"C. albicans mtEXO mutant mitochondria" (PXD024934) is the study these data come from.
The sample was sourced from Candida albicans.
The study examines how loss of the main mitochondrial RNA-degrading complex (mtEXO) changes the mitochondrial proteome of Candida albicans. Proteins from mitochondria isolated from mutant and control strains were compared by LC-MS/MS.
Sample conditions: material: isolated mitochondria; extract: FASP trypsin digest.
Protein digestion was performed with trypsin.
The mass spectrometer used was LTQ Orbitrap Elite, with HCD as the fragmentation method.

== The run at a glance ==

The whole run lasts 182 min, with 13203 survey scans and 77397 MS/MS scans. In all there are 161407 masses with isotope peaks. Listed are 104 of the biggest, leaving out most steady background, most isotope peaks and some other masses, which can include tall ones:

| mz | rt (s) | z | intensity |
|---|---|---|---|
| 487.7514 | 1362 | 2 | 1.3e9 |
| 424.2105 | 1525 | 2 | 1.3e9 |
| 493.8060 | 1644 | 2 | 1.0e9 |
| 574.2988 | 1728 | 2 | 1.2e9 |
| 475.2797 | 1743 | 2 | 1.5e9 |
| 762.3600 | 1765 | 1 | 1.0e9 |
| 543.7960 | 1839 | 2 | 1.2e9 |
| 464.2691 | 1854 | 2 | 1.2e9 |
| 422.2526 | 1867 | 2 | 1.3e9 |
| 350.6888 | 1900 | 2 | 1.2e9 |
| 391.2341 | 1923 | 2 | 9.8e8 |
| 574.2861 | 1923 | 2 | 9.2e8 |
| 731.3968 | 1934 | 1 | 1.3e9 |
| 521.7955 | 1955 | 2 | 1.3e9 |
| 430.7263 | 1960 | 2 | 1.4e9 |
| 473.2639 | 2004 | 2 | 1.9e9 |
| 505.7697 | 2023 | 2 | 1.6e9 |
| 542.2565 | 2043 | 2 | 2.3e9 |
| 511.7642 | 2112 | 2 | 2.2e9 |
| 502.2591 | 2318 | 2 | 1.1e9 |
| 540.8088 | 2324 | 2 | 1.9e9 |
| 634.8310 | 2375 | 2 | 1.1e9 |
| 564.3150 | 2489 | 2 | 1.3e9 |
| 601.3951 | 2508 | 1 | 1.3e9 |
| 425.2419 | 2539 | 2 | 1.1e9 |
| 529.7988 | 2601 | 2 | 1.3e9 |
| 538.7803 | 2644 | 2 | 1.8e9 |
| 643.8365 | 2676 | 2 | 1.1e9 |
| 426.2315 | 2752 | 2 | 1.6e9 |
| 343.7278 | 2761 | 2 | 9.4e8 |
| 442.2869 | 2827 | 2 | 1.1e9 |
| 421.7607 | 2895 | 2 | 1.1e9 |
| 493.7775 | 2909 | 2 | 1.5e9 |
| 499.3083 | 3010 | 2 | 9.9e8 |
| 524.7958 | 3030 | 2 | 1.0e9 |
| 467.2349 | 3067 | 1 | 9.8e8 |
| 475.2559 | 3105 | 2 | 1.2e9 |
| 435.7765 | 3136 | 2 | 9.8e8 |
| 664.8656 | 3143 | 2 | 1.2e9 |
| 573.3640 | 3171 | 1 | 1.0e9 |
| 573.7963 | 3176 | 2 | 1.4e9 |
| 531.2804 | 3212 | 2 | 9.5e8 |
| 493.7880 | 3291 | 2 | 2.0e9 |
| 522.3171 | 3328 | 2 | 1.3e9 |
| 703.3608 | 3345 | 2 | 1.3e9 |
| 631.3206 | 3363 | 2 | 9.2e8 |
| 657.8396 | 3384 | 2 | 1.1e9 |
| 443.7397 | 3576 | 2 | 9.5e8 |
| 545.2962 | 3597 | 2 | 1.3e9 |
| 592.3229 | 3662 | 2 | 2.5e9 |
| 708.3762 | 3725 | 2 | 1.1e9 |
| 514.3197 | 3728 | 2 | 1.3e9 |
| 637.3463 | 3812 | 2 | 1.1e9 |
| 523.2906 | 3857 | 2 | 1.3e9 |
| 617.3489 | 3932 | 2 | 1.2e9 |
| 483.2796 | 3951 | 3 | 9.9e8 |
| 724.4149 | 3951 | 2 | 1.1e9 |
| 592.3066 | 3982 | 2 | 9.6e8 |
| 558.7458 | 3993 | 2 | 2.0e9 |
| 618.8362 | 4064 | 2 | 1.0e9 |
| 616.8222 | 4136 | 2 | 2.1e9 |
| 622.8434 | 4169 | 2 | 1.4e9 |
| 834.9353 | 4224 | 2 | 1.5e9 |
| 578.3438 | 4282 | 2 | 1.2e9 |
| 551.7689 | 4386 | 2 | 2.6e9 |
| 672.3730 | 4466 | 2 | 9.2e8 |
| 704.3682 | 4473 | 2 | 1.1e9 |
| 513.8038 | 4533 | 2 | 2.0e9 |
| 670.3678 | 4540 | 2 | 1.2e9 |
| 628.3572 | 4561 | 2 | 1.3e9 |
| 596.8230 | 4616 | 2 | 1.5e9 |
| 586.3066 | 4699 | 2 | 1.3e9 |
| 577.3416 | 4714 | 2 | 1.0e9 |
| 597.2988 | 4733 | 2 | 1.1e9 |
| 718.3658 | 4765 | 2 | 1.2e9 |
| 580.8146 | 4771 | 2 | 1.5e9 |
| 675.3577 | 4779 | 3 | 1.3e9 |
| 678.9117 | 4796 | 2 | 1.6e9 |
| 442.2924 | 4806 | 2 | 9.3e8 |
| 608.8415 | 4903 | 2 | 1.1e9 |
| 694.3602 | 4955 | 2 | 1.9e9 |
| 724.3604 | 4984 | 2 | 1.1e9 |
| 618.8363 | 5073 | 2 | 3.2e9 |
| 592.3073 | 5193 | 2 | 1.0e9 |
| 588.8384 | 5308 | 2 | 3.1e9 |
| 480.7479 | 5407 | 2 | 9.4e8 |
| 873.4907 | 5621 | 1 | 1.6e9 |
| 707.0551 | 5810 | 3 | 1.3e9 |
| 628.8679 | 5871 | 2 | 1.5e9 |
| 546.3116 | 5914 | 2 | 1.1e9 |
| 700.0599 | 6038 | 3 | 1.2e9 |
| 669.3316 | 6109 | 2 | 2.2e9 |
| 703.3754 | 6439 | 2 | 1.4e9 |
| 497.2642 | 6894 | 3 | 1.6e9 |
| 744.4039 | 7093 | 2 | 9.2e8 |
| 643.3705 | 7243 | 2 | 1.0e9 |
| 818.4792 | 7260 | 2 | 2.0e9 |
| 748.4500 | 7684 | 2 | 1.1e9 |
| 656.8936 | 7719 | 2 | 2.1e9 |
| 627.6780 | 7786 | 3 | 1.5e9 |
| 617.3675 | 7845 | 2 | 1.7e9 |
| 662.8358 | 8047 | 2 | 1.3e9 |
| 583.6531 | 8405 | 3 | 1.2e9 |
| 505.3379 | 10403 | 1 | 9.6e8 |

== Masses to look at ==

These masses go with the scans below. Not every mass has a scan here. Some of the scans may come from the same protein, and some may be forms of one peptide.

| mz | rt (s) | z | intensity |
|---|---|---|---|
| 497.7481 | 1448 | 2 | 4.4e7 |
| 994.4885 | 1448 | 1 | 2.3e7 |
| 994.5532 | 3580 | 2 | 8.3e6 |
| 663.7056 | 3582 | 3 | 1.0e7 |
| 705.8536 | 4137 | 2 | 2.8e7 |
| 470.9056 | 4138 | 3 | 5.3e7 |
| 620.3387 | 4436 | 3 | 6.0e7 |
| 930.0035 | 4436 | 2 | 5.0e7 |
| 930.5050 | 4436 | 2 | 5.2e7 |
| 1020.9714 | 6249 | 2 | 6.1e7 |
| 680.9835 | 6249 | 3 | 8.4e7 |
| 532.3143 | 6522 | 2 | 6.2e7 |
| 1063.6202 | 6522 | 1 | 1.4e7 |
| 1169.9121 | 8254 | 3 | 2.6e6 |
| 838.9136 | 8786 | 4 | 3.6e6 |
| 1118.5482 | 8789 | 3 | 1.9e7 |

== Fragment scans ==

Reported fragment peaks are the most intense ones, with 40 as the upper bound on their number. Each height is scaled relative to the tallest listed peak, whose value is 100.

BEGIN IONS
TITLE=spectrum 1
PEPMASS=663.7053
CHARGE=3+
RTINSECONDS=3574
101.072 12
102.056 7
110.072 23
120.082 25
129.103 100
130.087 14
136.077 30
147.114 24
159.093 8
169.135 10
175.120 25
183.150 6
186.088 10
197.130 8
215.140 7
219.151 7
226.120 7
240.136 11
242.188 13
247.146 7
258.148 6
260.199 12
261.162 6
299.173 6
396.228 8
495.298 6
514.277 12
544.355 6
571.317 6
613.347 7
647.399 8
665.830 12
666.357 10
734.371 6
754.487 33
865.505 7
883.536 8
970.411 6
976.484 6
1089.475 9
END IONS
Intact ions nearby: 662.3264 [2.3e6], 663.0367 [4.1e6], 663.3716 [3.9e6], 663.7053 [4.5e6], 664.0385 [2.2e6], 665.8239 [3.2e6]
Candidate peptides: {"KEIEAYQNKEPLGQVLK isolated at M+2": "99%"}
Source protein: Glycine cleavage system P protein (GCV2, A0A1D8PE97)
What each peak is:
101.07: imm Q
102.06: imm E
129.10: y1-H2O
130.09: y1-NH3
136.08: imm Y
147.11: y1
240.14: b2-H2O
242.19: y2-H2O
258.15: b2
260.20: y2
299.17: int. LGQ
396.23: int. PLGQ
495.30: int. PLGQV
544.36: y5
571.32: b5
665.83: b11 2+
734.37: b6
754.49: y7
865.51: y8-H2O
883.54: y8
976.48: b8

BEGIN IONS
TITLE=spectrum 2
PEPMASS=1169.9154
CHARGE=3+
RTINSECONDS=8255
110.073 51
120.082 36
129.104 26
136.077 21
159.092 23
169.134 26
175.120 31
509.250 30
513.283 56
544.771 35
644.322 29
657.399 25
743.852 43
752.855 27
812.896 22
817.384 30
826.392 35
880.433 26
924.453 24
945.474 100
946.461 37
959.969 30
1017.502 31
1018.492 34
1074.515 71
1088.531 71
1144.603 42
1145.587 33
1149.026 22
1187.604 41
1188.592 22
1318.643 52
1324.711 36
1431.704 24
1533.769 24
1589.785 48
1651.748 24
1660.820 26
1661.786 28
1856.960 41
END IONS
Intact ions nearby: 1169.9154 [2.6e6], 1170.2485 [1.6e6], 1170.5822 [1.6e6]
Candidate peptides: {"RLQDYGFHAPTMSFPVAGTLMIEPTESENLR": "90%"}
Source protein: Glycine cleavage system P protein (GCV2, A0A1D8PE97)
What each peak is:
110.07: imm H
120.08: imm F
136.08: imm Y
175.12: y1
509.25: b8 2+
513.28: b4
544.77: b9 2+
743.85: b13-H2O 2+
752.86: b13 2+
817.38: b14-H2O 2+
826.39: b14 2+
880.43: b7
924.45: b16 2+
945.47: y8
959.97: b17 2+
1017.50: b8
1074.52: y9
1088.53: b9
1187.60: y10
1318.64: y11
1431.70: y12
1589.79: y14
1651.75: b14
1660.82: y15
1856.96: y17

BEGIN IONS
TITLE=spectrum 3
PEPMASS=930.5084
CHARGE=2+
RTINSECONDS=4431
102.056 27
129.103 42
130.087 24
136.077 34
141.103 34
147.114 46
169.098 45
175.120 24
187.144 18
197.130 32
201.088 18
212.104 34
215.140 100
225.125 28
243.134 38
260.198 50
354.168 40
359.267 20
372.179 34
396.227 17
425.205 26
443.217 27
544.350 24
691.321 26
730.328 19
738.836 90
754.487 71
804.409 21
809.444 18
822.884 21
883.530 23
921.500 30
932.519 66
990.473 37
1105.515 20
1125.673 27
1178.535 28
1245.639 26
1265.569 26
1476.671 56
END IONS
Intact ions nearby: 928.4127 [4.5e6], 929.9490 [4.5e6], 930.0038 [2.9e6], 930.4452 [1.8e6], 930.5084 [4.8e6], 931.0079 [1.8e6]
Candidate peptides: {"EIEAYQNKEPLGQVLK isolated at M+1": "99%"}
Source protein: Glycine cleavage system P protein (GCV2, A0A1D8PE97)
What each peak is:
102.06: a1
129.10: y1-H2O
130.09: y1-NH3
136.08: imm Y
147.11: y1
201.09: int. EA
215.14: a2
225.13: b2-H2O
243.13: b2
260.20: y2
354.17: b3-H2O
359.27: y3
372.18: b3
396.23: int. PLGQ
425.21: b4-H2O
443.22: b4
544.35: y5
754.49: y7
883.53: y8
921.50: prec-NH3 2+
1105.52: b9
1125.67: y10

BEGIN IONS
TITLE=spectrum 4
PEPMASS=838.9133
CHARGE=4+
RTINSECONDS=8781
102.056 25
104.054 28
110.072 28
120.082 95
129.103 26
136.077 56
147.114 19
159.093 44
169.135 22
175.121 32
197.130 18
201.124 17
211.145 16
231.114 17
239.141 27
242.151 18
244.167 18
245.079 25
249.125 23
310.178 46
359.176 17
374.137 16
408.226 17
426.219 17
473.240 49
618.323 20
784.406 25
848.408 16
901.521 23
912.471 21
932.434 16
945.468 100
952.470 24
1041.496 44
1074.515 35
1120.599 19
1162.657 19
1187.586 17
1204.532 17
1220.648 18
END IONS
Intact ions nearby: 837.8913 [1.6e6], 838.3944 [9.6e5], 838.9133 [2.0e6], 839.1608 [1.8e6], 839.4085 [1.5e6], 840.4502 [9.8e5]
Candidate peptides: {"LQDYGFHAPTMSFPVAGTLMIEPTESENLR isolated at M+1": "90%"}
Source protein: Glycine cleavage system P protein (GCV2, A0A1D8PE97)
What each peak is:
102.06: imm E
104.05: imm M
110.07: imm H
120.08: imm F
136.08: imm Y
169.14: int. PV-CO
175.12: y1
197.13: int. PV
242.15: b2
473.24: y8 2+
618.32: y5
848.41: y7
932.43: b8
945.47: y8
1074.52: y9
1187.59: y10

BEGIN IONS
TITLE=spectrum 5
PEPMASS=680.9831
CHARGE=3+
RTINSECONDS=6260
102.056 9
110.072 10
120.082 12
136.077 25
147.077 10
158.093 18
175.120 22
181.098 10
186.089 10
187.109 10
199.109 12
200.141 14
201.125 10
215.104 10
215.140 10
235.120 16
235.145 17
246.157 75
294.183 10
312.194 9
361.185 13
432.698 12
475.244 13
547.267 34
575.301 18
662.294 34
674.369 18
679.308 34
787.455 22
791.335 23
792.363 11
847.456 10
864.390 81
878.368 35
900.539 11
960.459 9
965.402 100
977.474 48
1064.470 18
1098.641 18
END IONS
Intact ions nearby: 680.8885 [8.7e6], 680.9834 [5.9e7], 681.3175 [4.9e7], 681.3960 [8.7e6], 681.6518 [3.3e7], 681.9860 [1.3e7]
Candidate peptides: {"NAPHSLEDIVSSEDWDAR": "99%"}
Source protein: Glycine cleavage system P protein (GCV2, A0A1D8PE97)
What each peak is:
102.06: imm E
110.07: imm H
158.09: a2
175.12: y1
181.10: y3 2+
186.09: b2
187.11: int. VS
201.13: int. SL
235.12: int. PH
246.16: y2
361.19: y3
432.70: b8 2+
547.27: y4
662.29: y5
679.31: int. PHSLED
791.34: y6
864.39: b8
878.37: y7
965.40: y8
977.47: b9
1064.47: y9
Another precursor seems to contribute: VYPTILVMAPTR (2+), giving y5 575.30, y6 674.37, y7 787.46, y8 900.54, y10 1098.64

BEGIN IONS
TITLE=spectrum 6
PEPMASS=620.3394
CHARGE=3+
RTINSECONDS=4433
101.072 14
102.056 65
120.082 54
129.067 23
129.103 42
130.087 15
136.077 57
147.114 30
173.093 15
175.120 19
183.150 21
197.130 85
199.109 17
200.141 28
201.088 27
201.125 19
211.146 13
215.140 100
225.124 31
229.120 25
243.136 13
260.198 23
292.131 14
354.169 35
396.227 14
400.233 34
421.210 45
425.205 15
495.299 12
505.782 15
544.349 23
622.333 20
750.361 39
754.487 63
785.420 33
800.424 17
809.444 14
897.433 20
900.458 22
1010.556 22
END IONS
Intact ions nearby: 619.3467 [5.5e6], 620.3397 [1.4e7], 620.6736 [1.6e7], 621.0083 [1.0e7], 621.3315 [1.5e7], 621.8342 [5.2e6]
Candidate peptides: {"EIEAYQNKEPLGQVLK": "90%"}
Source protein: Glycine cleavage system P protein (GCV2, A0A1D8PE97)
What each peak is:
101.07: imm Q
102.06: a1
129.10: y1-H2O
130.09: y1-NH3
136.08: imm Y
147.11: y1
173.09: int. EA-CO
183.15: int. PL-CO
201.09: int. EA
211.15: int. PL
215.14: a2
225.12: b2-H2O
243.14: b2
260.20: y2
292.13: int. YQ
354.17: b3-H2O
396.23: int. PLGQ
425.21: b4-H2O
495.30: int. PLGQV
544.35: y5
754.49: y7
800.42: y14-NH3 2+

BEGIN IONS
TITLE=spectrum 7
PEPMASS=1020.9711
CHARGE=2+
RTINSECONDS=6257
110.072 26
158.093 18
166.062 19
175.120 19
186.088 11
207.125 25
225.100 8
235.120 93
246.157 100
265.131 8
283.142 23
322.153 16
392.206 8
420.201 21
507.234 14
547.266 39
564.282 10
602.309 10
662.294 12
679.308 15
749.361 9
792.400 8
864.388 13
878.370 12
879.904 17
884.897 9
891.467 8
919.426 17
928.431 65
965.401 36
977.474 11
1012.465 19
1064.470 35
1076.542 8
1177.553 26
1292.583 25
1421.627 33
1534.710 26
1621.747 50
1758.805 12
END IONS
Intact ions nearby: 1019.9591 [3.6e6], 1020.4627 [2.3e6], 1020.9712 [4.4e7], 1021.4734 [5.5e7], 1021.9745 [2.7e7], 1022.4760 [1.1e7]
The same neutral mass as scan 5, at another charge and at about the same time. Shared peaks include that scan's b9, y1, y2, y4, y5, y7, y8 and y9.
Candidate peptides: {"NAPHSLEDIVSSEDWDAR": "99%"}
Source protein: Glycine cleavage system P protein (GCV2, A0A1D8PE97)
What each peak is:
110.07: imm H
158.09: a2
175.12: y1
186.09: b2
207.13: int. PH-CO
225.10: int. HS
235.12: int. PH
246.16: y2
265.13: b3-H2O
283.14: b3
322.15: int. PHS
392.21: a4
420.20: b4
507.23: b5
547.27: y4
564.28: int. PHSLE
602.31: b6-H2O
662.29: y5
679.31: int. PHSLED
749.36: b7
864.39: b8
878.37: y7
879.90: y15 2+
919.43: y16-H2O 2+
928.43: y16 2+
965.40: y8
977.47: b9
1012.47: prec-NH3 2+
1064.47: y9
1076.54: b10
1177.55: y10
1292.58: y11
1421.63: y12
1534.71: y13
1621.75: y14
1758.81: y15

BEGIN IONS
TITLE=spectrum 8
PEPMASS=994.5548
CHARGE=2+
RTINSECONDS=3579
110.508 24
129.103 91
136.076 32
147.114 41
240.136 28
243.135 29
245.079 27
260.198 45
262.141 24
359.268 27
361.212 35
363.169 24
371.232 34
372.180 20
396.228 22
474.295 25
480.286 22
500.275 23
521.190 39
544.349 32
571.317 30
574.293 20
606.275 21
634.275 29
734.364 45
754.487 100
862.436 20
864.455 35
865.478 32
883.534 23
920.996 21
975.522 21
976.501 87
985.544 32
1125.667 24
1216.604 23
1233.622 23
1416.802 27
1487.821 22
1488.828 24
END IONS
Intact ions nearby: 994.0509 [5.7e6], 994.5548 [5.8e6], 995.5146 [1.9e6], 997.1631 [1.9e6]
Candidate peptides: {"KEIEAYQNKEPLGQVLK isolated at M+1": "99%"}
Source protein: Glycine cleavage system P protein (GCV2, A0A1D8PE97)
What each peak is:
129.10: y1-H2O
136.08: imm Y
147.11: y1
240.14: b2-H2O
243.14: int. EI
260.20: y2
359.27: y3
363.17: int. AYQ
371.23: b3
372.18: int. EIE
396.23: int. PLGQ
500.28: b4
544.35: y5
571.32: b5
754.49: y7
862.44: b7
864.46: b15 2+
865.48: y15 2+
883.53: y8
921.00: b16 2+
985.54: prec-NH3 2+
1125.67: y10
1216.60: b10-NH3
1233.62: b10
1416.80: y12
1487.82: y13
1488.83: y13 iso1

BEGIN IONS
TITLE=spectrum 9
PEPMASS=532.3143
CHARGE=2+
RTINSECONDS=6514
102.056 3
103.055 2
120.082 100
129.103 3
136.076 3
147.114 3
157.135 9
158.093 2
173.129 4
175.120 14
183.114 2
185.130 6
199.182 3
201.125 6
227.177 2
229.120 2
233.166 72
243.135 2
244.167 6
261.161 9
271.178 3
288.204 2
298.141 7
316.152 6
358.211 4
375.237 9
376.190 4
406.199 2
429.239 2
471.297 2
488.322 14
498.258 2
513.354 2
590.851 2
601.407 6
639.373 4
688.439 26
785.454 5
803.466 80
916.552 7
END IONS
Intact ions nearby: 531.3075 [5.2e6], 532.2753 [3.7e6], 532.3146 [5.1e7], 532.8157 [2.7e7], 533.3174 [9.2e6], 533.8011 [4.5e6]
Candidate peptides: {"FIDSLISIR": "99%"}
Source protein: Glycine cleavage system P protein (GCV2, A0A1D8PE97)
What each peak is:
120.08: imm F
158.09: y1-NH3
173.13: int. SL-CO
175.12: y1
183.11: int. SL-H2O
199.18: int. LI-CO
201.13: int. SL
227.18: int. LI
229.12: int. ID
233.17: a2
261.16: b2
271.18: y2-NH3
288.20: y2
298.14: int. IDS-H2O
316.15: int. IDS
358.21: y3-NH3
375.24: y3
376.19: b3
429.24: int. IDSL
471.30: y4-NH3
488.32: y4
601.41: y5
688.44: y6
785.45: y7-H2O
803.47: y7
916.55: y8

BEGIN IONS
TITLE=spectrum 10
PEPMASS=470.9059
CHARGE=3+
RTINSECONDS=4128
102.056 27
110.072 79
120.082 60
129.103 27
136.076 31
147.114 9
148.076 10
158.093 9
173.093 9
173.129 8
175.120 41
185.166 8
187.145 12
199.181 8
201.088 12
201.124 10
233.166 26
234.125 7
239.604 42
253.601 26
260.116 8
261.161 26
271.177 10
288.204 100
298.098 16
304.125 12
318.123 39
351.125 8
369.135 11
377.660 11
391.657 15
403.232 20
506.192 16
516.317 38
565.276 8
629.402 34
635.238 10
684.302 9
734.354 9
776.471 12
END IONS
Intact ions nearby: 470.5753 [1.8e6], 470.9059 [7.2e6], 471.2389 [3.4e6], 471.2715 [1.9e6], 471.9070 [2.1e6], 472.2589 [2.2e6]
Candidate peptides: {"HC[+57.0215]AHEFILDLR": "99%"}
Source protein: Glycine cleavage system P protein (GCV2, A0A1D8PE97)
What each peak is:
102.06: imm E
110.07: imm H
120.08: imm F
158.09: y1-NH3
175.12: y1
233.17: int. FI-CO
253.60: b4 2+
261.16: int. FI
271.18: y2-NH3
288.20: y2
298.10: b2
318.12: b5 2+
351.13: b3-H2O
369.14: b3
391.66: b6 2+
403.23: y3
506.19: b4
516.32: y4
629.40: y5
635.24: b5
776.47: y6

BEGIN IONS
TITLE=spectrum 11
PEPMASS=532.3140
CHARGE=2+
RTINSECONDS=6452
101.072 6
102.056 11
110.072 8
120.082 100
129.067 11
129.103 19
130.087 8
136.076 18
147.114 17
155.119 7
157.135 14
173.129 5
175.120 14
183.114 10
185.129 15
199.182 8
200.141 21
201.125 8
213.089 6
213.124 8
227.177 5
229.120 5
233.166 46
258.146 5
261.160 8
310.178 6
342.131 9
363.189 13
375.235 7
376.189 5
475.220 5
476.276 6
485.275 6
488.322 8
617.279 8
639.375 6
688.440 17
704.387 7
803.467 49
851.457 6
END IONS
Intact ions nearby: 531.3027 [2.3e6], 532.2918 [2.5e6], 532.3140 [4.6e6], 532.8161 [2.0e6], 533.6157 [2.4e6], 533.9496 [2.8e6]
Same precursor as scan 9. Shared peaks include scan 9's b2, b3, y1, y3, y4, y6 and y7.
Candidate peptides: {"FIDSLISIR": "99%"}
Source protein: Glycine cleavage system P protein (GCV2, A0A1D8PE97)
What each peak is:
120.08: imm F
173.13: int. SL-CO
175.12: y1
183.11: int. SL-H2O
199.18: int. LI-CO
201.13: int. SL
227.18: int. LI
229.12: int. ID
233.17: a2
261.16: b2
375.24: y3
376.19: b3
488.32: y4
688.44: y6
803.47: y7

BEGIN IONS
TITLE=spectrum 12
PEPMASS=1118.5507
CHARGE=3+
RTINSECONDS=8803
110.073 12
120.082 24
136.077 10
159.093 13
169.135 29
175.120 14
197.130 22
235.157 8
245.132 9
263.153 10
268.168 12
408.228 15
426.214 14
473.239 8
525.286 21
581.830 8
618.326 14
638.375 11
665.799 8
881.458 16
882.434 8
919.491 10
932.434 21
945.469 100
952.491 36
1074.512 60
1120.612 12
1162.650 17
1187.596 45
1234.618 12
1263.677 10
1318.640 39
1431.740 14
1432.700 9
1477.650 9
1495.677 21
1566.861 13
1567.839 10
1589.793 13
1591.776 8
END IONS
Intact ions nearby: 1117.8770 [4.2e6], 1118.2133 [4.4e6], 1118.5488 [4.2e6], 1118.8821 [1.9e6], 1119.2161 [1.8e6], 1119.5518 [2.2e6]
Candidate peptides: {"LQDYGFHAPTMSFPVAGTLMIEPTESENLR isolated at M+2": "90%"}
Source protein: Glycine cleavage system P protein (GCV2, A0A1D8PE97)
What each peak is:
110.07: imm H
120.08: imm F
136.08: imm Y
169.14: int. PV-CO
175.12: y1
197.13: int. PV
245.13: int. FP
268.17: int. PVA
473.24: y8 2+
618.33: y5
665.80: b12-H2O 2+
932.43: b8
945.47: y8
1074.51: y9
1187.60: y10
1318.64: y11
1495.68: b13
1589.79: y14

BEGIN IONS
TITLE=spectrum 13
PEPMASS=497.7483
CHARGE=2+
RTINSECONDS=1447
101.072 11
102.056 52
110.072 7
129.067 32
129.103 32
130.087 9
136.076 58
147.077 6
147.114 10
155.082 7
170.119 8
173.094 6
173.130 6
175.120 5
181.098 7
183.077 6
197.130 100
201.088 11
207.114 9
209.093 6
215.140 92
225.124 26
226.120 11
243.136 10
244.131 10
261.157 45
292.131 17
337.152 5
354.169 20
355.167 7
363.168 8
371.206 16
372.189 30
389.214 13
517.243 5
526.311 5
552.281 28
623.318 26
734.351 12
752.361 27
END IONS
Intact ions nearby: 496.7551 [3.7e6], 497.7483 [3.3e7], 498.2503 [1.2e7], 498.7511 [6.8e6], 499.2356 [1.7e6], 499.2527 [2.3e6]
Candidate peptides: {"EIEAYQNK": "99%"}
Source protein: Glycine cleavage system P protein (GCV2, A0A1D8PE97)
What each peak is:
101.07: imm Q
102.06: a1
129.10: y1-H2O
130.09: y1-NH3
136.08: imm Y
147.11: y1
173.09: int. EA-CO
183.08: int. EA-H2O
201.09: int. EA
215.14: a2
225.12: b2-H2O
243.14: b2
244.13: y2-NH3
261.16: y2
292.13: int. YQ
354.17: b3-H2O
363.17: int. AYQ
371.21: y3-H2O
372.19: y3-NH3
389.21: y3
552.28: y4
623.32: y5
734.35: y6-H2O
752.36: y6

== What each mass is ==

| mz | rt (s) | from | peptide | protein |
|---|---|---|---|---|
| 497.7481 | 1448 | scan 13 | EIEAYQNK | GCV2 |
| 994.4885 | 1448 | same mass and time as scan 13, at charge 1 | EIEAYQNK | GCV2 |
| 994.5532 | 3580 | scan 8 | KEIEAYQNKEPLGQVLK isolated at M+1 | GCV2 |
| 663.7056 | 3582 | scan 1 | KEIEAYQNKEPLGQVLK isolated at M+2 | GCV2 |
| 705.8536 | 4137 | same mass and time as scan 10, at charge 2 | HC[+57.0215]AHEFILDLR | GCV2 |
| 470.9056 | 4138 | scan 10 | HC[+57.0215]AHEFILDLR | GCV2 |
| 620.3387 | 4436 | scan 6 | EIEAYQNKEPLGQVLK | GCV2 |
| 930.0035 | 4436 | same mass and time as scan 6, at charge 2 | EIEAYQNKEPLGQVLK | GCV2 |
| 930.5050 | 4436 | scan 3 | EIEAYQNKEPLGQVLK isolated at M+1 | GCV2 |
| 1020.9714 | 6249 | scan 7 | NAPHSLEDIVSSEDWDAR | GCV2 |
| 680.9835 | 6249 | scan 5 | NAPHSLEDIVSSEDWDAR | GCV2 |
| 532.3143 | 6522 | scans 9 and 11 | FIDSLISIR | GCV2 |
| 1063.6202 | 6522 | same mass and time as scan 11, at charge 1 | FIDSLISIR | GCV2 |
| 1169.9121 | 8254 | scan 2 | RLQDYGFHAPTMSFPVAGTLMIEPTESENLR | GCV2 |
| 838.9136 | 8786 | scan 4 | LQDYGFHAPTMSFPVAGTLMIEPTESENLR isolated at M+1 | GCV2 |
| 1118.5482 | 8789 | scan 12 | LQDYGFHAPTMSFPVAGTLMIEPTESENLR isolated at M+2 | GCV2 |

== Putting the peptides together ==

- Scans 1, 2, 3, 4, 5, 6, 7, 8, 9, 10, 11, 12 and 13: 8 peptides of Glycine cleavage system P protein (GCV2, A0A1D8PE97). These scans cover residues 847-857, 872-902 and 907-950 of its 999 residues.